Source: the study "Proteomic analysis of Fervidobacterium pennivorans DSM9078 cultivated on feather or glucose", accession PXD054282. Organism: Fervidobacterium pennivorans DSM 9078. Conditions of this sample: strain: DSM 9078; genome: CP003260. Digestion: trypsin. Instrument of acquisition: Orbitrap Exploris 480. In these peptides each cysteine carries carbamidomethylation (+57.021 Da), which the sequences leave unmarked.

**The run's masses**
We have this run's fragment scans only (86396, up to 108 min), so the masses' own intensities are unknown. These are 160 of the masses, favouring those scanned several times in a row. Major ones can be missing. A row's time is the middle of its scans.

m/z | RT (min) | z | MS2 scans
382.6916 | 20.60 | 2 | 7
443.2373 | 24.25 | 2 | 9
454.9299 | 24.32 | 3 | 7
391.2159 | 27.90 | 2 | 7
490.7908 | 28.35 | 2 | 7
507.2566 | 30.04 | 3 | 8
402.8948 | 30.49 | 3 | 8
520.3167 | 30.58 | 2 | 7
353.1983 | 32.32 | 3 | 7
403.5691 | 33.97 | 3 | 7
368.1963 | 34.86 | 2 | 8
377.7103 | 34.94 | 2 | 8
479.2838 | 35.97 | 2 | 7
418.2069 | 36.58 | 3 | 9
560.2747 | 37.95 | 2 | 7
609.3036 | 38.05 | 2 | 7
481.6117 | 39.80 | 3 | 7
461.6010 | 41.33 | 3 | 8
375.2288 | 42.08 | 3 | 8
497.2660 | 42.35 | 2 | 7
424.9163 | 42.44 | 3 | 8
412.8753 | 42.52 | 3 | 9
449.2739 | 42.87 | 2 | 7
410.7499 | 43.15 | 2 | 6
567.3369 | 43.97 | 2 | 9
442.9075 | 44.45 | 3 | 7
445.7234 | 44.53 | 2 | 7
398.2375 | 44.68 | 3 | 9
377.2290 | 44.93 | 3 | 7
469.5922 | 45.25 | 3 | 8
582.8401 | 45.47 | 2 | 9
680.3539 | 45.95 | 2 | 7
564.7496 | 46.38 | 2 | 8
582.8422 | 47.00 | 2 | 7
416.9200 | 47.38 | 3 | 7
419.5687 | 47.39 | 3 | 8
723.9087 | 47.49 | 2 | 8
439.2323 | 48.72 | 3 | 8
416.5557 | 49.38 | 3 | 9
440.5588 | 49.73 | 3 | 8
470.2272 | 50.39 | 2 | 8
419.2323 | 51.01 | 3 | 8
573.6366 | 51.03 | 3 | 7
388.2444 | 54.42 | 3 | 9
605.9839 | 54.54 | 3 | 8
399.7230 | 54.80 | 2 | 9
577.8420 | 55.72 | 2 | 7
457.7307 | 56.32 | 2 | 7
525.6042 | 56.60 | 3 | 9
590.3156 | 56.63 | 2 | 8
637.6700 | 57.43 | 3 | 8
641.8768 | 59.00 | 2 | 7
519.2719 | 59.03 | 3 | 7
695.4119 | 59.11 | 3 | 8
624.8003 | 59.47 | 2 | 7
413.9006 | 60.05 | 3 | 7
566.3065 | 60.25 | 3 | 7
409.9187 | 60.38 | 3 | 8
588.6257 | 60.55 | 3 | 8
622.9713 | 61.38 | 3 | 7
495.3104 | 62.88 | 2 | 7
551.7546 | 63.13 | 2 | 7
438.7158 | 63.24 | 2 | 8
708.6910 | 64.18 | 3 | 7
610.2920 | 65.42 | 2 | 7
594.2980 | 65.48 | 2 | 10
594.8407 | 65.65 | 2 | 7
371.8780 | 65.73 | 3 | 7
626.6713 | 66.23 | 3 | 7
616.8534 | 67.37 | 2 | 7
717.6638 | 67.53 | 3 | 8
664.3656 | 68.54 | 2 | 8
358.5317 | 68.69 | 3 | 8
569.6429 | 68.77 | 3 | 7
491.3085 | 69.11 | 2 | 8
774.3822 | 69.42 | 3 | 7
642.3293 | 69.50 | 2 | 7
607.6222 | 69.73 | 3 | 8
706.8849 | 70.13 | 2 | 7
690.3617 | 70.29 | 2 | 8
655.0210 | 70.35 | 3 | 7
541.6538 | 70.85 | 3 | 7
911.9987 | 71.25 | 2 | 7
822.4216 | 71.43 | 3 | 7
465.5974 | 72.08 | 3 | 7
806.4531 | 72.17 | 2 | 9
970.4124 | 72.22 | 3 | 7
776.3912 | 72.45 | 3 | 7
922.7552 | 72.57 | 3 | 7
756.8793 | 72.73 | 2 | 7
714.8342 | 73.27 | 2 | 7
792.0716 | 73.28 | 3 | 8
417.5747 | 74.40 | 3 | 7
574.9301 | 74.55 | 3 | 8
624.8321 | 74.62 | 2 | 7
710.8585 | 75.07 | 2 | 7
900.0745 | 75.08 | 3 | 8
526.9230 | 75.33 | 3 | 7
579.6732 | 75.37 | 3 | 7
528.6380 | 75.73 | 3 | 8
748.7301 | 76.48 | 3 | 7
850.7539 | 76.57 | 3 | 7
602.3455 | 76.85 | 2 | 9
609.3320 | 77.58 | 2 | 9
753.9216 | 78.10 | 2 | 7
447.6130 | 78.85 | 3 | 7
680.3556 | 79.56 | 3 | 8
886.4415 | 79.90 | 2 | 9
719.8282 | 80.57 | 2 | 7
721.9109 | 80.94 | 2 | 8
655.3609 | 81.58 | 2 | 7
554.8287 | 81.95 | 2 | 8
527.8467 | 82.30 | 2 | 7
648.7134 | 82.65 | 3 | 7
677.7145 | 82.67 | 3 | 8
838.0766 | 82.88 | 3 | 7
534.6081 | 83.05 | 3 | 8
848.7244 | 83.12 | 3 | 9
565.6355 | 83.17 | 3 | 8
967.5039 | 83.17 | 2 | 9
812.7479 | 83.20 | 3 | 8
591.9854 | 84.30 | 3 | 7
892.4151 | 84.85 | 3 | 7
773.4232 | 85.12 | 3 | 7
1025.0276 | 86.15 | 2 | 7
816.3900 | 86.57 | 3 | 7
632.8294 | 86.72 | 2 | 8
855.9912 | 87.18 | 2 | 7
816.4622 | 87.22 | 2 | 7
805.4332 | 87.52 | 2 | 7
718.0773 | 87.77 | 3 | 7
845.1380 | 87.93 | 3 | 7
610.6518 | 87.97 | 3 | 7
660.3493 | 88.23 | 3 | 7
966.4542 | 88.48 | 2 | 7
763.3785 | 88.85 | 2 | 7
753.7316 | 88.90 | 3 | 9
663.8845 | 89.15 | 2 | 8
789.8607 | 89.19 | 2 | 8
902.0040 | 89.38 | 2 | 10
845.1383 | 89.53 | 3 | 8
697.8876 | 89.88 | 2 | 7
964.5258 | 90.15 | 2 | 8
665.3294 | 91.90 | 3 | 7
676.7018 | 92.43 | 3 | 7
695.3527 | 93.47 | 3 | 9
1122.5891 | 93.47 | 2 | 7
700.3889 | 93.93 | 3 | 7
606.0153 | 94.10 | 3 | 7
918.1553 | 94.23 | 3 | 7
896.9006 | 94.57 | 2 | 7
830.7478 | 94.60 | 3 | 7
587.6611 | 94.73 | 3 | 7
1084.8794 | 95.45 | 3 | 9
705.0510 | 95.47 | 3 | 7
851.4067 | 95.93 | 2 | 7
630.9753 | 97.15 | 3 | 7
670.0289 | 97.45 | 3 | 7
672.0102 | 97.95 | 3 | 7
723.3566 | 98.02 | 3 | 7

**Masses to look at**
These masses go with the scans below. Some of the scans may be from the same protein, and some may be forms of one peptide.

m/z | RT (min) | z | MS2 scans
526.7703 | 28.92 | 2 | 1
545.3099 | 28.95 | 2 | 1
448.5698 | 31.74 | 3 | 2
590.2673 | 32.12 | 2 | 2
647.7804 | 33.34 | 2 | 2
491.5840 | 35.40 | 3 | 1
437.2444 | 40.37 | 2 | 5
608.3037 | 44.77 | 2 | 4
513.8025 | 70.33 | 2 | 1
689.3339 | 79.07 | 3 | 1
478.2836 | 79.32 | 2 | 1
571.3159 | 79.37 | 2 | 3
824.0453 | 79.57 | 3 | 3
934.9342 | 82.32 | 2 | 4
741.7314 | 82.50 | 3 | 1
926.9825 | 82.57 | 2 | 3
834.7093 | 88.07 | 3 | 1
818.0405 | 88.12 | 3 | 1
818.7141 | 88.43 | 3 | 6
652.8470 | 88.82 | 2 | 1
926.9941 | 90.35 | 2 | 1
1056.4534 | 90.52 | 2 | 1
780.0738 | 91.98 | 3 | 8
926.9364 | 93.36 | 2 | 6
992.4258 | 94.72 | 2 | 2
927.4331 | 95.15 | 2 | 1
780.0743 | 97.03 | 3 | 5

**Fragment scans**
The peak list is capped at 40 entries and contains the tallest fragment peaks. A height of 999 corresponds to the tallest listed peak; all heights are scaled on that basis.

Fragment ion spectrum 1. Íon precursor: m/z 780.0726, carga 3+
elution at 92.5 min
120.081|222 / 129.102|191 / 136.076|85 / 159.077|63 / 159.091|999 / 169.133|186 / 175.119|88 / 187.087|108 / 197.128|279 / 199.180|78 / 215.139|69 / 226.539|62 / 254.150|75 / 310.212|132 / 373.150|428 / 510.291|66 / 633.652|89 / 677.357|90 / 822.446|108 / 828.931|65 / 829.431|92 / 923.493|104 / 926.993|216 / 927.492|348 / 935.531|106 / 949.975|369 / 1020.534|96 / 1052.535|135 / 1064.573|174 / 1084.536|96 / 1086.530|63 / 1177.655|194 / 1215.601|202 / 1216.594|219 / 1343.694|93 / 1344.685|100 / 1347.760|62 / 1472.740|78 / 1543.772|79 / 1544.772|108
Hits:
1. DAWIPVIAEKYEFVNSTTVR | 99%
Protein: ABC-type dipeptide transport system, periplasmic component (Ferpe_0409, H9UAK6)
Peak labels:
y(1): 175.119
y(6): 677.357
y(8): 923.493
y(9): 1052.535
y(10): 1215.601
y(11): 1343.694
y(12): 1472.740
y(13): 1543.772
y(14)(2+): 828.931
y(16)(2+): 926.993
b(3): 373.150
b(13)-18: 1544.772
a(2): 159.077
internal-PV-28: 169.133
internal-PV: 197.128
internal-IPV: 310.212
internal-PVIAE: 510.291
F immonium: 120.081
Y immonium: 136.076
W immonium: 159.091
y(14)(2+) M+1: 829.431
y(16)(2+) M+1: 927.492
y(10) M+1: 1216.594

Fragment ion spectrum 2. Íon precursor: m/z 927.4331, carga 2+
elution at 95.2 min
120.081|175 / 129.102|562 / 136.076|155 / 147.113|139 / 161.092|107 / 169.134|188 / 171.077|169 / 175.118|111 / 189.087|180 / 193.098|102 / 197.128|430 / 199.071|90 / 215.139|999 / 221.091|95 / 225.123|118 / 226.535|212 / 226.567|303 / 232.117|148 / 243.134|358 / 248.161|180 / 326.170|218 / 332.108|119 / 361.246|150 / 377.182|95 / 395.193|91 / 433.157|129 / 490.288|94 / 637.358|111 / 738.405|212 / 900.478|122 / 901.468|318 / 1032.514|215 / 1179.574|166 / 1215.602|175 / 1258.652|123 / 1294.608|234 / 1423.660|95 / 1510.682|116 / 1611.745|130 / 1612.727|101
Hits:
1. EITSEDFMYTFQ[+0.9840]LTK | 99%
Protein: ABC-type dipeptide transport system, periplasmic component (Ferpe_0409, H9UAK6)
Peak labels:
y(1): 147.113
y(2): 248.161
y(3): 361.246
y(4): 490.288
y(5): 637.358
y(6): 738.405
y(7): 901.468
y(8): 1032.514
y(9): 1179.574
y(10): 1294.608
y(11): 1423.660
y(12): 1510.682
b(2): 243.134
y(1)-18: 129.102
b(2)-18: 225.123
b(3)-18: 326.170
a(2): 215.139
internal-TS-28: 161.092
internal-TS-18: 171.077
internal-TS: 189.087
internal-SED: 332.108
internal-TSED: 433.157
F immonium: 120.081
Y immonium: 136.076

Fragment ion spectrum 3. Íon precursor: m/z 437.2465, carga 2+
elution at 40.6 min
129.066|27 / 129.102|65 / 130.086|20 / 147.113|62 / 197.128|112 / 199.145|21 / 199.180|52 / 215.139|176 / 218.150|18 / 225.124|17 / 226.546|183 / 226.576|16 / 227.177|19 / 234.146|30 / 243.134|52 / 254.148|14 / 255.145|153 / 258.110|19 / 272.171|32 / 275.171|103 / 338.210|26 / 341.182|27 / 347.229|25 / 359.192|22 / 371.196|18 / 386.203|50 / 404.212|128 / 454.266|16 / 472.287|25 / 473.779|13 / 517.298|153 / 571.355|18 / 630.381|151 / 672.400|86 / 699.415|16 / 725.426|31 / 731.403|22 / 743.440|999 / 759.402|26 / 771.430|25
Hits: no reliable match

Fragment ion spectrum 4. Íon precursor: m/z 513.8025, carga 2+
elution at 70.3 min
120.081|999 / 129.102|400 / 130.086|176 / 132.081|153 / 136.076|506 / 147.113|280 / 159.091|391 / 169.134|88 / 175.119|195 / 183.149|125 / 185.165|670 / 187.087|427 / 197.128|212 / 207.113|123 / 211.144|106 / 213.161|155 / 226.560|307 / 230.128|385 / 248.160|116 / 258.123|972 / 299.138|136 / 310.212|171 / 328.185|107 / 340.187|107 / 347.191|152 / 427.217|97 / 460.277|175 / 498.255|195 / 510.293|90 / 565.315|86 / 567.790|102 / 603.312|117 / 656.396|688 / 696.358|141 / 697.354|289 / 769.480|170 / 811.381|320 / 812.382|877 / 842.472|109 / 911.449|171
Hits:
1. AWIPVIAEK | 99%
Protein: ABC-type dipeptide transport system, periplasmic component (Ferpe_0409, H9UAK6)
Peak labels:
y(1): 147.113
y(3): 347.191
y(4): 460.277
y(6): 656.396
y(7): 769.480
b(2): 258.123
y(1)-18: 129.102
y(1)-17: 130.086
a(2): 230.128
internal-IPV: 310.212
internal-PVIAE: 510.293
W immonium: 159.091

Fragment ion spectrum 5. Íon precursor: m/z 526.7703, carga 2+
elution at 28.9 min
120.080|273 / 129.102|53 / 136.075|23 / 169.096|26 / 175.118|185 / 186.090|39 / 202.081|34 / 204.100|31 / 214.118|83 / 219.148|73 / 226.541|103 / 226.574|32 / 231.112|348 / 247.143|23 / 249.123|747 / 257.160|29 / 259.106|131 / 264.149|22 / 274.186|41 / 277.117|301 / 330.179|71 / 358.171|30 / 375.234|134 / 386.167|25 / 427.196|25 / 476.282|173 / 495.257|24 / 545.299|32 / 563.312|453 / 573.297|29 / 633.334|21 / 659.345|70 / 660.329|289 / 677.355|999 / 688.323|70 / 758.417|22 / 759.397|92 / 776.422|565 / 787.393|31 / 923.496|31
Relative to scan 1, this peptide measures about 1285.67 Da lighter. The peaks in common include scan 1's y(1), y(6) and y(8).
Hits:
1. EFVNSTTVR | 99%
Protein: ABC-type dipeptide transport system, periplasmic component (Ferpe_0409, H9UAK6)
Peak labels:
y(1): 175.118
y(2): 274.186
y(3): 375.234
y(4): 476.282
y(5): 563.312
y(6): 677.355
y(7): 776.422
y(8): 923.496
b(2): 277.117
y(2)-17: 257.160
y(5)-18: 545.299
y(6)-18: 659.345
y(6)-17: 660.329
y(6)-18(2+): 330.179
y(7)-18: 758.417
y(7)-17: 759.397
b(2)-18: 259.106
b(3)-18: 358.171
a(2): 249.123
internal-NS: 202.081
internal-VN: 214.118
internal-FV-28: 219.148
internal-FV: 247.143
F immonium: 120.080

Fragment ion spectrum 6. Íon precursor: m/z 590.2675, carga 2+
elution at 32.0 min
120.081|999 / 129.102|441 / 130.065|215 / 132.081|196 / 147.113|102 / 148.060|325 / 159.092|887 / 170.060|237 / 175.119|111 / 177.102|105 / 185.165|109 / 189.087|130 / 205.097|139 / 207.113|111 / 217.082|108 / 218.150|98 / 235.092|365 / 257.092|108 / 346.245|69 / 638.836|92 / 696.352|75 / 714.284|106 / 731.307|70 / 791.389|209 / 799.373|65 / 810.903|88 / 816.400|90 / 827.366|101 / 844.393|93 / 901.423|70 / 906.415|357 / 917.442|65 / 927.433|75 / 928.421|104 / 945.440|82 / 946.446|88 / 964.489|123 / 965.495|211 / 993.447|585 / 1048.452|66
Hits:
1. WSDGREITSE | 99%
Protein: ABC-type dipeptide transport system, periplasmic component (Ferpe_0409, H9UAK6)
Peak labels:
y(1): 148.060
y(2): 235.092
y(7): 791.389
y(8): 906.415
y(9): 993.447
b(6): 731.307
b(7): 844.393
b(8): 945.440
y(2)-18: 217.082
b(6)-17: 714.284
b(7)-17: 827.366
b(8)-18: 927.433
b(8)-17: 928.421
a(7): 816.400
a(8): 917.442
internal-TS: 189.087
W immonium: 159.092
b(8) M+1: 946.446

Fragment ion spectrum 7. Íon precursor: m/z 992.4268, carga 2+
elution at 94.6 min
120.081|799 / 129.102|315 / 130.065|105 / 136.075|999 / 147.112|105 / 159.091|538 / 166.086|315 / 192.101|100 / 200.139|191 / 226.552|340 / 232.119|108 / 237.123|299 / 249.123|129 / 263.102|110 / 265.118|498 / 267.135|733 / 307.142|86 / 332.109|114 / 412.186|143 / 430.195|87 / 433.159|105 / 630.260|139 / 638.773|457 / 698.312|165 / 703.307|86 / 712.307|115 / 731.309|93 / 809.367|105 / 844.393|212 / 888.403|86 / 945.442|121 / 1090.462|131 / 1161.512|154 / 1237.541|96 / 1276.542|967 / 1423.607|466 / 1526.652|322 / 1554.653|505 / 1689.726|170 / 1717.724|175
Against scan 6, this peptide measures about 804.32 Da heavier. Shared peaks include scan 6's b(6), b(7) and b(8).
Hits:
1. WSDGREITSEDFMYTF | 99%
Protein: ABC-type dipeptide transport system, periplasmic component (Ferpe_0409, H9UAK6)
Peak labels:
y(1): 166.086
y(2): 267.135
y(3): 430.195
b(6): 731.309
b(7): 844.393
b(8): 945.442
b(10): 1161.512
b(11): 1276.542
b(11)(2+): 638.773
b(12): 1423.607
b(12)(2+): 712.307
b(13): 1554.653
b(14): 1717.724
y(2)-18: 249.123
y(3)-18: 412.186
b(11)-17(2+): 630.260
b(12)-18(2+): 703.307
a(13): 1526.652
a(14): 1689.726
internal-YT-28: 237.123
internal-DF: 263.102
internal-YT: 265.118
internal-SED: 332.109
internal-TSED: 433.159
F immonium: 120.081
Y immonium: 136.075
W immonium: 159.091

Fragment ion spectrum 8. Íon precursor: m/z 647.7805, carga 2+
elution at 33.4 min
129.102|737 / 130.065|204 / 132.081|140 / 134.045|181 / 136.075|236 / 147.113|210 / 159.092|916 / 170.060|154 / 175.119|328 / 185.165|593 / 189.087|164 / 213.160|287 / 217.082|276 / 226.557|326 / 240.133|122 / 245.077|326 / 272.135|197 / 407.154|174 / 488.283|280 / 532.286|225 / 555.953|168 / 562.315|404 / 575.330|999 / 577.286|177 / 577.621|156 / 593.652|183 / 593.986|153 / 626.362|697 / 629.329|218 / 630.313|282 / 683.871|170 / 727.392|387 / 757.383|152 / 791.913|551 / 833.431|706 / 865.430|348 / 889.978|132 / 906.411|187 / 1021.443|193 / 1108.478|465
Relative to scan 6, this peptide measures about 115.03 Da heavier. Moved by the same mass: that scan's y(7) to 906.411 (y(8) here), y(8) to 1021.443 (y(9) here), y(9) to 1108.478 (y(10) here).
Hits:
1. WSDGREITSED | 80%
Protein: ABC-type dipeptide transport system, periplasmic component (Ferpe_0409, H9UAK6), if the peptide is right
Peak labels:
y(1): 134.045
y(8): 906.411
y(9): 1021.443
y(10): 1108.478
y(2)-18: 245.077
W immonium: 159.092

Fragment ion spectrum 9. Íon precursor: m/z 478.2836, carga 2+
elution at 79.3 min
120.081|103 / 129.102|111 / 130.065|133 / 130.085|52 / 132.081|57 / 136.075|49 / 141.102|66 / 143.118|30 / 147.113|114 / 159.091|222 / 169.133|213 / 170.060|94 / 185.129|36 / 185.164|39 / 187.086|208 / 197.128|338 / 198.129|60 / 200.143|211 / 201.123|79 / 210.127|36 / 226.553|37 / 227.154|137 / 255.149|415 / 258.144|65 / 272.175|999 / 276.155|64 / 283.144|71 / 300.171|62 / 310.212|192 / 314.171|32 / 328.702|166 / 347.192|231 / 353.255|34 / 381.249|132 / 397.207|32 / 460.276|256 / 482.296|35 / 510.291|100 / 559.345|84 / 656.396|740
Relative to scan 4, the neutral mass is about 71.04 Da lighter. Shared peaks include scan 4's y(1), y(3), y(4) and y(6).
Hits:
1. WIPVIAEK | 99%
Protein: ABC-type dipeptide transport system, periplasmic component (Ferpe_0409, H9UAK6)
Peak labels:
y(1): 147.113
y(2): 276.155
y(3): 347.192
y(4): 460.276
y(5): 559.345
y(6): 656.396
y(6)(2+): 328.702
b(2): 300.171
y(1)-18: 129.102
y(1)-17: 130.085
y(2)-18: 258.144
a(2): 272.175
internal-PV-28: 169.133
internal-IA: 185.129
internal-PV: 197.128
internal-IPV: 310.212
internal-IAE: 314.171
internal-PVIA: 381.249
internal-PVIAE: 510.291
W immonium: 159.091
internal-PV M+1: 198.129

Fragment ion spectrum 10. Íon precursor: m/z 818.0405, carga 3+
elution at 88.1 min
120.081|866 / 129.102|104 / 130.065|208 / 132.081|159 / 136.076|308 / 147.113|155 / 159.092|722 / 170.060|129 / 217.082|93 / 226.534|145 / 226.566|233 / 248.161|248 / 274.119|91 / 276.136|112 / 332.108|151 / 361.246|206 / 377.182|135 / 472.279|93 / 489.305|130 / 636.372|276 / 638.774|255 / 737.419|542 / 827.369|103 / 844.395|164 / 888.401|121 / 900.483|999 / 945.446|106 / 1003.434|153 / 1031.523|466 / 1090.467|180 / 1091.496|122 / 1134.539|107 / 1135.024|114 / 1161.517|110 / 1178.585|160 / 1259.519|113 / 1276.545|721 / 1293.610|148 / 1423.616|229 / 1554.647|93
Hits: none found

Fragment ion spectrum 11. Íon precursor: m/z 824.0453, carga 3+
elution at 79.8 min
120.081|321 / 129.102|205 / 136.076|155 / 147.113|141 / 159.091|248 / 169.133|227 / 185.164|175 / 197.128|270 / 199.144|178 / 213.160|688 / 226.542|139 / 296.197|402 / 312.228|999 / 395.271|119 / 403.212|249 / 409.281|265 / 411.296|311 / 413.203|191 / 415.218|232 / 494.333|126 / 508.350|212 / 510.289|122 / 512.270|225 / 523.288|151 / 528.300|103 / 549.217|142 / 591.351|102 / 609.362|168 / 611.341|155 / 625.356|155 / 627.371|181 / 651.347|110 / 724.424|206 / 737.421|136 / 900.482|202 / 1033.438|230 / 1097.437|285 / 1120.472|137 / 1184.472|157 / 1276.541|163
Hits:
1. WSDGREITSEDFM[+15.9949]YTFQLTK | 60%
Protein: ABC-type dipeptide transport system, periplasmic component (Ferpe_0409, H9UAK6), if the peptide is right
Peak labels:
y(1): 147.113
y(6): 737.421
y(7): 900.482
b(11): 1276.541
y(1)-18: 129.102
F immonium: 120.081
Y immonium: 136.076
W immonium: 159.091

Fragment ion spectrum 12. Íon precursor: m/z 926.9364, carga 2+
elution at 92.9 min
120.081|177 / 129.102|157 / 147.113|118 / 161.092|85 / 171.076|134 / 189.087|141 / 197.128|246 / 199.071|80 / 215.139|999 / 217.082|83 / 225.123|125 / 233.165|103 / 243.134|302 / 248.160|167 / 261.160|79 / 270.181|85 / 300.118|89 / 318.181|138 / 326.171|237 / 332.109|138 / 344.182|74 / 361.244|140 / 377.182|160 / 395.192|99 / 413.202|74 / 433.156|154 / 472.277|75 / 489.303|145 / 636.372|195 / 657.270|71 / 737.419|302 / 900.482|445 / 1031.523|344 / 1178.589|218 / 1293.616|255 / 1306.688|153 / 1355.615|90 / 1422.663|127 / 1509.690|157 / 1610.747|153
Compared with scan 2, this peptide measures about 0.99 Da lighter. The peaks in common include that scan's b(2), y(1), y(2) and y(3). Moved by the same mass: scan 2's y(4) to 489.303, y(5) to 636.372, y(6) to 737.419, y(7) to 900.482, y(8) to 1031.523.
Hits:
1. EITSEDFMYTFQLTK | 99%
Protein: ABC-type dipeptide transport system, periplasmic component (Ferpe_0409, H9UAK6)
Peak labels:
y(1): 147.113
y(2): 248.160
y(3): 361.244
y(4): 489.303
y(5): 636.372
y(6): 737.419
y(7): 900.482
y(8): 1031.523
y(9): 1178.589
y(10): 1293.616
y(11): 1422.663
y(12): 1509.690
y(13): 1610.747
b(2): 243.134
b(3): 344.182
y(1)-18: 129.102
y(4)-17: 472.277
b(2)-18: 225.123
b(3)-18: 326.171
b(4)-18: 413.202
b(6)-18: 657.270
a(2): 215.139
internal-TS-28: 161.092
internal-TS-18: 171.076
internal-TS: 189.087
internal-SE-18: 199.071
internal-SE: 217.082
internal-SED: 332.109
internal-TFQ: 377.182
internal-TSED: 433.156
F immonium: 120.081

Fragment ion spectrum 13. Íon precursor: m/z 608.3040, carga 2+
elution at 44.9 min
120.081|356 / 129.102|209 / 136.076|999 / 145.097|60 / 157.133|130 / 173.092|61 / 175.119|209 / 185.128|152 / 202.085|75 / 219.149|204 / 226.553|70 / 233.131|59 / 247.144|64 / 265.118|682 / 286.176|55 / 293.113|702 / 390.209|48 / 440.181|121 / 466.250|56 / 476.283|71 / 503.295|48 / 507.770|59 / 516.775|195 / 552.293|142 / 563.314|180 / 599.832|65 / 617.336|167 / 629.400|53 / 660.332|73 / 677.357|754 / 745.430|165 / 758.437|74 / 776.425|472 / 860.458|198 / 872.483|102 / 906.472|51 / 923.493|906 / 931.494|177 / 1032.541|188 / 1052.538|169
Relative to scan 5, the neutral mass is about 163.07 Da heavier. Recurring here: scan 5's y(1), y(4), y(5), y(6), y(7) and y(8). Shifted by that mass: that scan's b(2) to 440.181 (b(3) here).
Hits:
1. YEFVNSTTVR | 99%
Protein: ABC-type dipeptide transport system, periplasmic component (Ferpe_0409, H9UAK6)
Peak labels:
y(1): 175.119
y(4): 476.283
y(5): 563.314
y(6): 677.357
y(7): 776.425
y(8): 923.493
y(9): 1052.538
b(2): 293.113
b(3): 440.181
y(6)-17: 660.332
y(8)-17: 906.472
a(2): 265.118
internal-FV-28: 219.149
internal-FV: 247.144
F immonium: 120.081
Y immonium: 136.076

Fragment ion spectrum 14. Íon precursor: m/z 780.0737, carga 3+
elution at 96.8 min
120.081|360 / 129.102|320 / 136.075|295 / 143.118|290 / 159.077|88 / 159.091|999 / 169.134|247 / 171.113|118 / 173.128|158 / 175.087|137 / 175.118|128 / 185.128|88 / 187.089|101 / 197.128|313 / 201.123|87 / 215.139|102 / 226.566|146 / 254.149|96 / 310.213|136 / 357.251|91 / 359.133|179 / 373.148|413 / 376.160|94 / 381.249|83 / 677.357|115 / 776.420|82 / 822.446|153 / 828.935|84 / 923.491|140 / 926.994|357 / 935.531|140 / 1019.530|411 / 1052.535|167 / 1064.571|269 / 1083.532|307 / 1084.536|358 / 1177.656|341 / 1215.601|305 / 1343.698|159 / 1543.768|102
The same precursor as scan 1, but 4 min later. Shared peaks include scan 1's y(6), y(8), y(9), y(10), y(11), y(13), y(14)(2+) and y(16)(2+).
Hits:
1. DAWIPVIAEKYEFVNSTTVR | 99%
Protein: ABC-type dipeptide transport system, periplasmic component (Ferpe_0409, H9UAK6)
Peak labels:
y(1): 175.118
y(6): 677.357
y(7): 776.420
y(8): 923.491
y(9): 1052.535
y(10): 1215.601
y(11): 1343.698
y(13): 1543.768
y(14)(2+): 828.935
y(16)(2+): 926.994
b(3): 373.148
a(2): 159.077
internal-PV-28: 169.134
internal-TV-28: 173.128
internal-IA: 185.128
internal-PV: 197.128
internal-TV: 201.123
internal-IPV: 310.213
internal-PVIA: 381.249
F immonium: 120.081
Y immonium: 136.075
W immonium: 159.091

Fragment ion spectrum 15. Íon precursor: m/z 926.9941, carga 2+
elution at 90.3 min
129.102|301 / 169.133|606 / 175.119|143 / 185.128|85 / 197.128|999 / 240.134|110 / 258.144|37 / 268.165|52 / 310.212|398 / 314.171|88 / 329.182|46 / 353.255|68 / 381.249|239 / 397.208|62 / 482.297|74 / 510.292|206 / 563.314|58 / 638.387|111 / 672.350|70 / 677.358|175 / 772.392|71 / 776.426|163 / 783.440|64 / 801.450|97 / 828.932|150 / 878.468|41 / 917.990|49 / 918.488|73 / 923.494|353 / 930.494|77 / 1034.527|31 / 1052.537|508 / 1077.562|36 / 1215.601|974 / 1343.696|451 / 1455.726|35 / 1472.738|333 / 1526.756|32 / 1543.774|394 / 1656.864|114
Against scan 1, this peptide measures about 485.22 Da lighter. Recurring here: that scan's y(6), y(8), y(9), y(10), y(11), y(12), y(13) and y(14)(2+).
Hits:
1. PVIAEKYEFVNSTTVR | 99%
Protein: ABC-type dipeptide transport system, periplasmic component (Ferpe_0409, H9UAK6)
Peak labels:
y(1): 175.119
y(5): 563.314
y(6): 677.358
y(7): 776.426
y(8): 923.494
y(9): 1052.537
y(10): 1215.601
y(11): 1343.696
y(11)(2+): 672.350
y(12): 1472.738
y(13): 1543.774
y(13)(2+): 772.392
y(14): 1656.864
y(14)(2+): 828.932
y(15)(2+): 878.468
b(2): 197.128
b(3): 310.212
b(4): 381.249
b(5): 510.292
b(6): 638.387
b(7): 801.450
b(8): 930.494
b(9): 1077.562
y(9)-18: 1034.527
y(13)-17: 1526.756
b(7)-18: 783.440
a(2): 169.133
a(4): 353.255
a(5): 482.297
precursor-18(2+): 917.990
precursor-17(2+): 918.488
internal-IA: 185.128
internal-EK-18: 240.134
internal-EK: 258.144
internal-IAE: 314.171
internal-AEK: 329.182

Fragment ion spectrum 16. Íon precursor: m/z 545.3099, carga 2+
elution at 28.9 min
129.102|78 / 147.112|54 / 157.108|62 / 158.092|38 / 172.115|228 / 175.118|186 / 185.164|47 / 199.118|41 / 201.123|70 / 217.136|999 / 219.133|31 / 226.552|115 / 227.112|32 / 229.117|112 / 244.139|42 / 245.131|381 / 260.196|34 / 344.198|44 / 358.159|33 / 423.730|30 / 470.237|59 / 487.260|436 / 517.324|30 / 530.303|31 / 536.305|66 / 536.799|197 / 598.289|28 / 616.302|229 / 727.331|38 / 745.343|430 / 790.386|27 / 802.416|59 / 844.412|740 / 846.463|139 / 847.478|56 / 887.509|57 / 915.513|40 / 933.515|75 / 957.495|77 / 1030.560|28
Hits: no reliable match
Seems to contain ions of: MIVEEPSQR [z=2] - y(1) 175.118, b(2) 245.131, b(3) 344.198, y(4) 487.260, y(5) 616.302, y(6) 745.343, y(7) 844.412, y(8) 957.495

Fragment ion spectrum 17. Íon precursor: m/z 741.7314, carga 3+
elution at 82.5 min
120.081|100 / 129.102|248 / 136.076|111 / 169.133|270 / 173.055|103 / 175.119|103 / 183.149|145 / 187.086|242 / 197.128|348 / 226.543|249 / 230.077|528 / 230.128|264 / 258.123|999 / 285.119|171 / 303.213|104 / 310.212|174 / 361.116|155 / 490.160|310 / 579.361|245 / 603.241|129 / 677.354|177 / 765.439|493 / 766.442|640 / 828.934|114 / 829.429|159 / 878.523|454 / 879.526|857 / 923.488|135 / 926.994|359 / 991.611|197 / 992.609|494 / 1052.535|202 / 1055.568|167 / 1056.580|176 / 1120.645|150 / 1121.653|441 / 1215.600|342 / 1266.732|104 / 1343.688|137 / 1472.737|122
Against scan 1, this peptide measures about 115.02 Da lighter. The peaks in common include scan 1's y(6), y(8), y(9), y(10), y(11), y(12), y(14)(2+) and y(16)(2+). Shifted by that mass: that scan's b(3) to 258.123 (b(2) here).
Hits:
1. AWIPVIAEKYEFVNSTTVR | 99%
Protein: ABC-type dipeptide transport system, periplasmic component (Ferpe_0409, H9UAK6)
Peak labels:
y(1): 175.119
y(6): 677.354
y(8): 923.488
y(9): 1052.535
y(10): 1215.600
y(11): 1343.688
y(12): 1472.737
y(14)(2+): 828.934
y(16)(2+): 926.994
b(2): 258.123
a(2): 230.128
internal-IPV: 310.212
F immonium: 120.081
Y immonium: 136.076
y(14)(2+) M+1: 829.429

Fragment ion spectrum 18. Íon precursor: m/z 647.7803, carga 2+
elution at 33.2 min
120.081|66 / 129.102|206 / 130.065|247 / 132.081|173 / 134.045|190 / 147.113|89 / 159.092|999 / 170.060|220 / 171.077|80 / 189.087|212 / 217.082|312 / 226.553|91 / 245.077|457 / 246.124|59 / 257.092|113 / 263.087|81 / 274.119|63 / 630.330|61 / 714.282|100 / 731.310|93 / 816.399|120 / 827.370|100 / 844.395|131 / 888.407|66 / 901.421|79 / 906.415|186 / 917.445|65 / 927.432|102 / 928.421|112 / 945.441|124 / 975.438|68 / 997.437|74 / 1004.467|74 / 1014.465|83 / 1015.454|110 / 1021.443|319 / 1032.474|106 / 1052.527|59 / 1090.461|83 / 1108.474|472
Against scan 6, the neutral mass is about 115.03 Da heavier. Recurring here: scan 6's b(6), b(7) and b(8). Moved by the same mass: that scan's y(1) to 263.087 (y(2) here), y(7) to 906.415 (y(8) here), y(8) to 1021.443 (y(9) here), y(9) to 1108.474 (y(10) here).
Hits:
1. WSDGREITSED | 99%
Protein: ABC-type dipeptide transport system, periplasmic component (Ferpe_0409, H9UAK6)
Peak labels:
y(1): 134.045
y(2): 263.087
y(8): 906.415
y(9): 1021.443
y(10): 1108.474
b(2): 274.119
b(6): 731.310
b(7): 844.395
b(8): 945.441
b(9): 1032.474
y(2)-18: 245.077
y(8)-18: 888.407
y(10)-18: 1090.461
b(6)-17: 714.282
b(7)-17: 827.370
b(8)-18: 927.432
b(8)-17: 928.421
b(9)-18: 1014.465
b(9)-17: 1015.454
a(2): 246.124
a(7): 816.399
a(8): 917.445
internal-TS-18: 171.077
internal-TS: 189.087
internal-SE: 217.082
W immonium: 159.092

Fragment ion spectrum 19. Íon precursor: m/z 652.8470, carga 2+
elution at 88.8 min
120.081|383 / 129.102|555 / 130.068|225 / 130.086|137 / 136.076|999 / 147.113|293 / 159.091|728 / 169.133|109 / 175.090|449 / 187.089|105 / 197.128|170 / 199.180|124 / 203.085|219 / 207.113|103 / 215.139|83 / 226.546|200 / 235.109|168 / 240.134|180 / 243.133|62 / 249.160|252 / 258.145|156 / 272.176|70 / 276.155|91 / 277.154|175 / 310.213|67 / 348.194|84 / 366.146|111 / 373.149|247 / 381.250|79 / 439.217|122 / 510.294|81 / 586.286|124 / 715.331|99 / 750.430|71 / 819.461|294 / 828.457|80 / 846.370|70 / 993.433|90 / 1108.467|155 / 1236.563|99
Hits: unassigned

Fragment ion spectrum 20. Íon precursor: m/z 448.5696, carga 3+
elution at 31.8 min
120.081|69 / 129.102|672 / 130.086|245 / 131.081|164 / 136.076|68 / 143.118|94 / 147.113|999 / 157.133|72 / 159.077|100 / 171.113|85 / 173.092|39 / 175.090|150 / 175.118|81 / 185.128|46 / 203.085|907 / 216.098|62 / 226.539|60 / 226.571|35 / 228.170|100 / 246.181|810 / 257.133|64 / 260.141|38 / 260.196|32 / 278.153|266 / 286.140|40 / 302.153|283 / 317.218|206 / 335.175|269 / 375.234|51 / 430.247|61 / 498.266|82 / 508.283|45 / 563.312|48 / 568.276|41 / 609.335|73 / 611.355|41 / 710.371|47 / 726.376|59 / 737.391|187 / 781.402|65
Hits: none found

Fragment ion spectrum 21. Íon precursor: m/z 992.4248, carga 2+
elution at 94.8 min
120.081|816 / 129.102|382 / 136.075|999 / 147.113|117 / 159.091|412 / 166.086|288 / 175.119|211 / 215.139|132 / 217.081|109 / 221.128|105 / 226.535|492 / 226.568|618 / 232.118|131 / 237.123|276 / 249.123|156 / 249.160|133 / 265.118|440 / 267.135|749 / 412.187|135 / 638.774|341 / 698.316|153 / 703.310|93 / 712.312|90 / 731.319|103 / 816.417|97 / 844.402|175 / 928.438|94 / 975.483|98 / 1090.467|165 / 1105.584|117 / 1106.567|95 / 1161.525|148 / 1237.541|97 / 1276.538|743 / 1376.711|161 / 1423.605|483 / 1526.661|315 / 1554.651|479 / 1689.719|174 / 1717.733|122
Same precursor as scan 7 and at about the same time. The peaks in common include that scan's b(11), b(11)(2+), b(12), b(12)(2+), b(13), b(14), y(1) and y(2).
Hits:
1. WSDGREITSEDFMYTF | 99%
Protein: ABC-type dipeptide transport system, periplasmic component (Ferpe_0409, H9UAK6)
Peak labels:
y(1): 166.086
y(2): 267.135
b(6): 731.319
b(7): 844.402
b(10): 1161.525
b(11): 1276.538
b(11)(2+): 638.774
b(12): 1423.605
b(12)(2+): 712.312
b(13): 1554.651
b(14): 1717.733
y(2)-18: 249.123
y(3)-18: 412.187
b(12)-18(2+): 703.310
a(13): 1526.661
a(14): 1689.719
internal-IT: 215.139
internal-SE: 217.081
internal-YT-28: 237.123
internal-YT: 265.118
F immonium: 120.081
Y immonium: 136.075
W immonium: 159.091

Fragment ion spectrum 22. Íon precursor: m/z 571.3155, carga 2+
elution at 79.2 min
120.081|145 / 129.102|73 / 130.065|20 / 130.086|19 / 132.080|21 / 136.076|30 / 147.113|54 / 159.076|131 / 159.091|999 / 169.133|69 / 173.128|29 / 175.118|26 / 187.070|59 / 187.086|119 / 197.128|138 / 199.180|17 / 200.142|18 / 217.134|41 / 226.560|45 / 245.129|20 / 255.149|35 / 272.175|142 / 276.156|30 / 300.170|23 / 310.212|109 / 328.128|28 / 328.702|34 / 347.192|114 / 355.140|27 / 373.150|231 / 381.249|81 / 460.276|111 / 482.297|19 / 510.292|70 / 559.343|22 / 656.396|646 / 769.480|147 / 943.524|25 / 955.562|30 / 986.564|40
Compared with scan 4, this peptide measures about 115.03 Da heavier. The peaks in common include scan 4's y(1), y(3), y(4), y(6) and y(7). Shifted by that mass: scan 4's b(2) to 373.150 (b(3) here).
Hits:
1. DAWIPVIAEK | 99%
Protein: ABC-type dipeptide transport system, periplasmic component (Ferpe_0409, H9UAK6)
Peak labels:
y(1): 147.113
y(2): 276.156
y(3): 347.192
y(4): 460.276
y(5): 559.343
y(6): 656.396
y(6)(2+): 328.702
y(7): 769.480
y(8): 955.562
b(2): 187.070
b(3): 373.150
y(1)-18: 129.102
y(1)-17: 130.086
b(3)-18: 355.140
a(2): 159.076
internal-PV-28: 169.133
internal-PV: 197.128
internal-WI-28: 272.175
internal-WI: 300.170
internal-IPV: 310.212
internal-PVIA: 381.249
internal-PVIAE: 510.292
W immonium: 159.091

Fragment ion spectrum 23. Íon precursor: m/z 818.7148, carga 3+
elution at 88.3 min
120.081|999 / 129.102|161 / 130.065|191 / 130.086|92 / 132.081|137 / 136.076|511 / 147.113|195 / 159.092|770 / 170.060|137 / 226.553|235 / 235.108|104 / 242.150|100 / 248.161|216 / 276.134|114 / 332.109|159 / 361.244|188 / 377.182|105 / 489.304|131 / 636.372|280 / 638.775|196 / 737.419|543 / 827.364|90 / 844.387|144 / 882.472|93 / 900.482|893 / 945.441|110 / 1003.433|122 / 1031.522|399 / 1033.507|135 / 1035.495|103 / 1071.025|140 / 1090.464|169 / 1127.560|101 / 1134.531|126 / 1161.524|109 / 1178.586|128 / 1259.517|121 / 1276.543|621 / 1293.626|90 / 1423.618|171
Compared with scan 7, this peptide measures about 470.28 Da heavier. Shared peaks include scan 7's b(7), b(8), b(10), b(11), b(11)(2+) and b(12). Moved by the same mass: that scan's y(1) to 636.372 (y(5) here), y(2) to 737.419 (y(6) here), y(3) to 900.482 (y(7) here).
Hits:
1. WSDGREITSEDFMYTFQLTK | 99%
Protein: ABC-type dipeptide transport system, periplasmic component (Ferpe_0409, H9UAK6)
Peak labels:
y(1): 147.113
y(2): 248.161
y(3): 361.244
y(4): 489.304
y(5): 636.372
y(6): 737.419
y(7): 900.482
y(8): 1031.522
y(9): 1178.586
y(10): 1293.626
y(17)(2+): 1033.507
y(19)(2+): 1134.531
b(7): 844.387
b(8): 945.441
b(10): 1161.524
b(11): 1276.543
b(11)(2+): 638.775
b(12): 1423.618
y(1)-18: 129.102
y(1)-17: 130.086
y(7)-18: 882.472
b(7)-17: 827.364
b(11)-17: 1259.517
internal-QL: 242.150
internal-FQ: 276.134
internal-SED: 332.109
internal-TFQ: 377.182
F immonium: 120.081
Y immonium: 136.076
W immonium: 159.092

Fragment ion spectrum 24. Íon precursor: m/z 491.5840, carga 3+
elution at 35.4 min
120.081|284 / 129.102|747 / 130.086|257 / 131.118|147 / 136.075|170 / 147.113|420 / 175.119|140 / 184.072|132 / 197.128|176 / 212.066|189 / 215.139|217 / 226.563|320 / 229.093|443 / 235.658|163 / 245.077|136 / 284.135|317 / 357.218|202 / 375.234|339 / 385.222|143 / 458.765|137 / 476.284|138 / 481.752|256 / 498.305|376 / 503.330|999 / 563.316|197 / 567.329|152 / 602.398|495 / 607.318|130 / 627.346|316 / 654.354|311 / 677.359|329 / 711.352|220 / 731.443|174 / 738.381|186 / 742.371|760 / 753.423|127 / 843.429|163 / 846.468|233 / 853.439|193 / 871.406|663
Against scan 13, this peptide measures about 257.14 Da heavier. Shared peaks include scan 13's y(1), y(4), y(5) and y(6).
Hits:
1. EKYEFVNSTTVR | 85%
Protein: ABC-type dipeptide transport system, periplasmic component (Ferpe_0409, H9UAK6)
Peak labels:
y(1): 175.119
y(3): 375.234
y(4): 476.284
y(5): 563.316
y(6): 677.359
F immonium: 120.081
Y immonium: 136.075

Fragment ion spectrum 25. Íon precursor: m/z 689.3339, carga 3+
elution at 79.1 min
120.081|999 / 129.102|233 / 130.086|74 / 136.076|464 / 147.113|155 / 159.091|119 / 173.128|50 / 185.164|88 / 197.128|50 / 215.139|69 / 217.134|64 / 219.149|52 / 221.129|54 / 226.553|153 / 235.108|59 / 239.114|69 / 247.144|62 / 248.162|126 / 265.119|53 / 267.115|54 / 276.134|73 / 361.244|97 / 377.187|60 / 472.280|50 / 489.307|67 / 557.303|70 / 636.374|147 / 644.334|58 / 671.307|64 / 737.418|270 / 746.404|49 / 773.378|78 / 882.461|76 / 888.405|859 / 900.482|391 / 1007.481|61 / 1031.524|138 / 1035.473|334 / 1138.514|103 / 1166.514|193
Relative to scan 12, the neutral mass is about 213.12 Da heavier. Recurring here: scan 12's y(1), y(2), y(3), y(4), y(5), y(6), y(7) and y(8). Shifted by that mass: scan 12's b(3) to 557.303 (b(5) here).
Hits:
1. GREITSEDFMYTFQLTK | 99%
Protein: ABC-type dipeptide transport system, periplasmic component (Ferpe_0409, H9UAK6)
Peak labels:
y(1): 147.113
y(2): 248.162
y(3): 361.244
y(4): 489.307
y(5): 636.374
y(6): 737.418
y(7): 900.482
y(8): 1031.524
b(5): 557.303
b(6): 644.334
b(7): 773.378
b(8): 888.405
b(9): 1035.473
b(10): 1166.514
y(1)-18: 129.102
y(1)-17: 130.086
y(4)-17: 472.280
a(9): 1007.481
a(10): 1138.514
internal-IT-18: 197.128
internal-IT: 215.139
internal-YT: 265.119
internal-FQ: 276.134
F immonium: 120.081
Y immonium: 136.076

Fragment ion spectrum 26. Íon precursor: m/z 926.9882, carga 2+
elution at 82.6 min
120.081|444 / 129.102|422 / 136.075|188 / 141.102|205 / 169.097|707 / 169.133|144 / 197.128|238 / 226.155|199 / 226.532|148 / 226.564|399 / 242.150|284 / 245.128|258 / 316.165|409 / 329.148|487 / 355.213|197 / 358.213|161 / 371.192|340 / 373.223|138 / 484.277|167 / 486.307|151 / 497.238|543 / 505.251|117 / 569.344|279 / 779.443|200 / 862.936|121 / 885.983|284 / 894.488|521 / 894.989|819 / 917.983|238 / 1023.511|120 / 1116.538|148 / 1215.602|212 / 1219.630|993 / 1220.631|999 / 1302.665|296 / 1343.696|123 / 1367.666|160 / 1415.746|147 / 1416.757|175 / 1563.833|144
Same precursor as scan 15, but 8 min earlier. Shared peaks include that scan's b(2), y(10) and y(11).
Hits:
1. PVIAEKYEFVNSTTVR | 55%
Protein: ABC-type dipeptide transport system, periplasmic component (Ferpe_0409, H9UAK6), if the peptide is right
Peak labels:
y(10): 1215.602
y(11): 1343.696
b(2): 197.128
y(3)-17: 358.213
a(2): 169.133
precursor-18(2+): 917.983
F immonium: 120.081
Y immonium: 136.075

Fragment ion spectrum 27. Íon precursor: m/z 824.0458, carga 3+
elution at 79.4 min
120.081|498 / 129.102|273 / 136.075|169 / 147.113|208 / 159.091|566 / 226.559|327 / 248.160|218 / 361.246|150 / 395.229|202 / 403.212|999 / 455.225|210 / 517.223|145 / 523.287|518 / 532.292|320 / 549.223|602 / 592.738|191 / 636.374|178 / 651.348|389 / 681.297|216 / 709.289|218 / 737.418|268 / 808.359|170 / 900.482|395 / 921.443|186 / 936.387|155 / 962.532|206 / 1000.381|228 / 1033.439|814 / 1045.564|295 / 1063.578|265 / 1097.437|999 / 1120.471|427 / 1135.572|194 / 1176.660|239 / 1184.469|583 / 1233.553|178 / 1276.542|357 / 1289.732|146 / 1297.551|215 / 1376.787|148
Relative to scan 23, the neutral mass is about 15.99 Da heavier. Shared peaks include that scan's b(11), y(1), y(2), y(3), y(5), y(6) and y(7).
Hits:
1. WSDGREITSEDFM[+15.9949]YTFQLTK | 90%
Protein: ABC-type dipeptide transport system, periplasmic component (Ferpe_0409, H9UAK6)
Peak labels:
y(1): 147.113
y(2): 248.160
y(3): 361.246
y(5): 636.374
y(6): 737.418
y(7): 900.482
b(11): 1276.542
y(1)-18: 129.102
F immonium: 120.081
Y immonium: 136.075
W immonium: 159.091

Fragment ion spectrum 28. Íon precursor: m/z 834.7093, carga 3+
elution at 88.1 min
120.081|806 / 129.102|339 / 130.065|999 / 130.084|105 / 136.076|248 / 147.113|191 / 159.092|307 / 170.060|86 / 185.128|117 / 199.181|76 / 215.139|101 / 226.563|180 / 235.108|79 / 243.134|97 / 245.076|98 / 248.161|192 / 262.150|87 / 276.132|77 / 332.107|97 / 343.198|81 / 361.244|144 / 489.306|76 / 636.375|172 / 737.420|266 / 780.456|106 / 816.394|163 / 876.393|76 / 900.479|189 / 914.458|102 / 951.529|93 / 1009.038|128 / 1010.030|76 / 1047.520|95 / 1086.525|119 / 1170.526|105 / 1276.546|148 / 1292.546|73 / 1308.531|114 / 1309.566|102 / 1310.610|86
Compared with scan 27, the neutral mass is about 31.99 Da heavier. Shared peaks include scan 27's y(1), y(2), y(3), y(5), y(6) and y(7). Shifted by that mass: scan 27's b(11) to 1308.531.
Hits:
1. W[+31.9898]SDGREITSEDFM[+15.9949]YTFQLTK | 60%
Protein: ABC-type dipeptide transport system, periplasmic component (Ferpe_0409, H9UAK6), if the peptide is right
Peak labels:
y(1): 147.113
y(2): 248.161
y(3): 361.244
y(4): 489.306
y(5): 636.375
y(6): 737.420
y(7): 900.479
y(8): 1047.520
b(7): 876.393
b(11): 1308.531
y(1)-18: 129.102
y(1)-17: 130.084
internal-IT: 215.139
internal-EI: 243.134
internal-ED: 245.076
internal-SED: 332.107
internal-QLT: 343.198
F immonium: 120.081
Y immonium: 136.076
W immonium: 159.092

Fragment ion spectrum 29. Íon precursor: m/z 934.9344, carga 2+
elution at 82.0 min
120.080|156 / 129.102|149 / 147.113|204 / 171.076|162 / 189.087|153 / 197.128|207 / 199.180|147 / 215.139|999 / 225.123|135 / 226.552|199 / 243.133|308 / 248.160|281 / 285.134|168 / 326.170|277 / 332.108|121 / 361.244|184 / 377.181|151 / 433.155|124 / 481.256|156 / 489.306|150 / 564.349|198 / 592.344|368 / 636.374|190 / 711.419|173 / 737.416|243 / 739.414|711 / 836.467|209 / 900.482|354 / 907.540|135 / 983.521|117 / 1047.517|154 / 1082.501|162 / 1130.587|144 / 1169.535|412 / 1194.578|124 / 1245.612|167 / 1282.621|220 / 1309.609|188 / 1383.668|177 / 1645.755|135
Compared with scan 12, the neutral mass is about 16.00 Da heavier. Recurring here: that scan's b(2), y(1), y(2), y(3), y(4), y(5), y(6) and y(7). Shifted by that mass: that scan's y(8) to 1047.517, y(9) to 1194.578, y(10) to 1309.609.
Hits:
1. EITSEDFM[+15.9949]YTFQLTK | 99%
Protein: ABC-type dipeptide transport system, periplasmic component (Ferpe_0409, H9UAK6)
Peak labels:
y(1): 147.113
y(2): 248.160
y(3): 361.244
y(4): 489.306
y(5): 636.374
y(6): 737.416
y(7): 900.482
y(8): 1047.517
y(9): 1194.578
y(10): 1309.609
b(2): 243.133
y(1)-18: 129.102
y(8)-64: 983.521
y(9)-64: 1130.587
y(10)-64: 1245.612
b(2)-18: 225.123
b(3)-18: 326.170
a(2): 215.139
internal-TS-18: 171.076
internal-TS: 189.087
internal-SED: 332.108
internal-TFQ: 377.181
internal-TSED: 433.155
F immonium: 120.080

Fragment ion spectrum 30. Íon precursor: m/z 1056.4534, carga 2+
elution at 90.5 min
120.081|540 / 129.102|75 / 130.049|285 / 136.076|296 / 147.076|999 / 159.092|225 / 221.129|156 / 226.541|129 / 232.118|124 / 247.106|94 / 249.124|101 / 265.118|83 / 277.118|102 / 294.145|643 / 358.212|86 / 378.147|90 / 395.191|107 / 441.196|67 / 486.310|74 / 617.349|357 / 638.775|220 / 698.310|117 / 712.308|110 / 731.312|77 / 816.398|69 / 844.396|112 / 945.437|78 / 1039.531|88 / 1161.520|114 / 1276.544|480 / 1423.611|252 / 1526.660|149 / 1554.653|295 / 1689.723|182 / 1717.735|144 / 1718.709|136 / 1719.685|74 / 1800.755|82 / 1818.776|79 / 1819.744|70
Compared with scan 7, this peptide measures about 128.05 Da heavier. Shared peaks include that scan's b(8), b(10), b(11), b(11)(2+), b(12), b(12)(2+), b(13) and b(14). Shifted by that mass: that scan's y(1) to 294.145 (y(2) here), y(2) to 395.191 (y(3) here).
Hits:
1. WSDGREITSEDFMYTFQ | 99%
Protein: ABC-type dipeptide transport system, periplasmic component (Ferpe_0409, H9UAK6)
Peak labels:
y(1): 147.076
y(2): 294.145
y(3): 395.191
b(6): 731.312
b(7): 844.396
b(8): 945.437
b(10): 1161.520
b(11): 1276.544
b(11)(2+): 638.775
b(12): 1423.611
b(12)(2+): 712.308
b(13): 1554.653
b(14): 1717.735
b(15): 1818.776
y(1)-17: 130.049
y(2)-17: 277.118
b(15)-18: 1800.755
a(7): 816.398
a(13): 1526.660
a(14): 1689.723
internal-TF-28: 221.129
internal-YT-18: 247.106
internal-TF: 249.124
internal-YT: 265.118
F immonium: 120.081
Y immonium: 136.076
W immonium: 159.092

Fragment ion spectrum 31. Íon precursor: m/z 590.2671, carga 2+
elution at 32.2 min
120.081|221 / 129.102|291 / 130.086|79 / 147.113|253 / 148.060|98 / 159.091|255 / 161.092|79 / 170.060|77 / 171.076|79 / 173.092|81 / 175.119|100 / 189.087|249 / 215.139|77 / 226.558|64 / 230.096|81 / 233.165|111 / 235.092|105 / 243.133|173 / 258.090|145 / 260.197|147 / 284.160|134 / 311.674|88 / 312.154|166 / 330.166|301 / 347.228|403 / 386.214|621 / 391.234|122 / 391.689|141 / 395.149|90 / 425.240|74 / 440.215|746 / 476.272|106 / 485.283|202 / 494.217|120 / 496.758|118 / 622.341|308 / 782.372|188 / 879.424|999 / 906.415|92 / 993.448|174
Same precursor as scan 6 and at about the same time. Shared peaks include scan 6's y(1), y(2), y(8) and y(9).
Hits:
1. WSDGREITSE | 70%
Protein: ABC-type dipeptide transport system, periplasmic component (Ferpe_0409, H9UAK6), if the peptide is right
Peak labels:
y(1): 148.060
y(2): 235.092
y(8): 906.415
y(9): 993.448
W immonium: 159.091

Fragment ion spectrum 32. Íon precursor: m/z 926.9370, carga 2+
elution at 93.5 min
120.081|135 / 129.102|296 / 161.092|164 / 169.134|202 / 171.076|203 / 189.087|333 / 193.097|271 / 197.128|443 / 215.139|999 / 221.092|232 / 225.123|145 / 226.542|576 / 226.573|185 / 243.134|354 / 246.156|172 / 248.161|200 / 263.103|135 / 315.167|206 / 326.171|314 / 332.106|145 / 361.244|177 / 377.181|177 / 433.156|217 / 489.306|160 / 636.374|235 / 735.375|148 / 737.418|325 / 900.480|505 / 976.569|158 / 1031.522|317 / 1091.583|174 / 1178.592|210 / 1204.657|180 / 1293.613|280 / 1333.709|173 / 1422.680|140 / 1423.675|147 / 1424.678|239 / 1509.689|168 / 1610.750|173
The same precursor as scan 12. Recurring here: scan 12's y(6), y(7), y(8), y(9), y(10), y(11), y(12) and y(13).
Hits:
1. EITSEDFMYTFQLTK | 99%
Protein: ABC-type dipeptide transport system, periplasmic component (Ferpe_0409, H9UAK6)
Peak labels:
y(2): 248.161
y(3): 361.244
y(4): 489.306
y(5): 636.374
y(6): 737.418
y(7): 900.480
y(8): 1031.522
y(9): 1178.592
y(10): 1293.613
y(11): 1422.680
y(12): 1509.689
y(13): 1610.750
b(2): 243.134
y(1)-18: 129.102
b(2)-18: 225.123
b(3)-18: 326.171
a(2): 215.139
internal-TS-28: 161.092
internal-TS-18: 171.076
internal-TS: 189.087
internal-DF: 263.103
internal-SED: 332.106
internal-TFQ: 377.181
internal-TSED: 433.156
F immonium: 120.081
y(11) M+1: 1423.675
y(11) M+2: 1424.678

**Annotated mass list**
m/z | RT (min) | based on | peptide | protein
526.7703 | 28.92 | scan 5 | EFVNSTTVR | ABC-type dipeptide transport system, periplasmic component (H9UAK6)
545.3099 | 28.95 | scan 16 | unassigned | -
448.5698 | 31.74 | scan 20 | unassigned | -
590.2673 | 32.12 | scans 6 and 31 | WSDGREITSE | ABC-type dipeptide transport system, periplasmic component (H9UAK6)
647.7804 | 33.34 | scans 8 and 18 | WSDGREITSED | ABC-type dipeptide transport system, periplasmic component (H9UAK6)
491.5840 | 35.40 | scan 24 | EKYEFVNSTTVR | ABC-type dipeptide transport system, periplasmic component (H9UAK6)
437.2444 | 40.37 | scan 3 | unassigned | -
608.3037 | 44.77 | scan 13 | YEFVNSTTVR | ABC-type dipeptide transport system, periplasmic component (H9UAK6)
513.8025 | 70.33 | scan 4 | AWIPVIAEK | ABC-type dipeptide transport system, periplasmic component (H9UAK6)
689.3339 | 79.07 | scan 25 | GREITSEDFMYTFQLTK | ABC-type dipeptide transport system, periplasmic component (H9UAK6)
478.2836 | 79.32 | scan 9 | WIPVIAEK | ABC-type dipeptide transport system, periplasmic component (H9UAK6)
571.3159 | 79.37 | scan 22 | DAWIPVIAEK | ABC-type dipeptide transport system, periplasmic component (H9UAK6)
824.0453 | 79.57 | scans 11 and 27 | WSDGREITSEDFM[+15.9949]YTFQLTK | ABC-type dipeptide transport system, periplasmic component (H9UAK6)
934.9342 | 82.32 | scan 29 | EITSEDFM[+15.9949]YTFQLTK | ABC-type dipeptide transport system, periplasmic component (H9UAK6)
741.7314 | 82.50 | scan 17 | AWIPVIAEKYEFVNSTTVR | ABC-type dipeptide transport system, periplasmic component (H9UAK6)
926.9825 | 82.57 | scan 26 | PVIAEKYEFVNSTTVR (uncertain) | ABC-type dipeptide transport system, periplasmic component (H9UAK6), if the peptide is right
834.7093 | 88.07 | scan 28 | W[+31.9898]SDGREITSEDFM[+15.9949]YTFQLTK (uncertain) | ABC-type dipeptide transport system, periplasmic component (H9UAK6), if the peptide is right
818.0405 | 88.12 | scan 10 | unassigned | -
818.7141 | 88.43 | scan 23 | WSDGREITSEDFMYTFQLTK | ABC-type dipeptide transport system, periplasmic component (H9UAK6)
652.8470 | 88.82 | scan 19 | unassigned | -
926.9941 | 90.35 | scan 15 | PVIAEKYEFVNSTTVR | ABC-type dipeptide transport system, periplasmic component (H9UAK6)
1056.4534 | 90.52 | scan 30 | WSDGREITSEDFMYTFQ | ABC-type dipeptide transport system, periplasmic component (H9UAK6)
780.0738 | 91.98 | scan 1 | DAWIPVIAEKYEFVNSTTVR | ABC-type dipeptide transport system, periplasmic component (H9UAK6)
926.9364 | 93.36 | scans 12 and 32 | EITSEDFMYTFQLTK | ABC-type dipeptide transport system, periplasmic component (H9UAK6)
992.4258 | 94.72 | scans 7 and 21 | WSDGREITSEDFMYTF | ABC-type dipeptide transport system, periplasmic component (H9UAK6)
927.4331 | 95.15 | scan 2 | EITSEDFMYTFQ[+0.9840]LTK | ABC-type dipeptide transport system, periplasmic component (H9UAK6)
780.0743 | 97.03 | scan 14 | DAWIPVIAEKYEFVNSTTVR | ABC-type dipeptide transport system, periplasmic component (H9UAK6)

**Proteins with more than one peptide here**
- Scans 1, 2, 4, 5, 6, 7, 9, 12, 13, 14, 15, 17, 18, 21, 22, 23, 24, 25, 27, 29, 30 and 32: 16 peptides of ABC-type dipeptide transport system, periplasmic component (Ferpe_0409, H9UAK6). These scans cover residues 69-88 and 97-116 of its 604 residues. Scans 8, 11, 26, 28 and 31 may belong here too.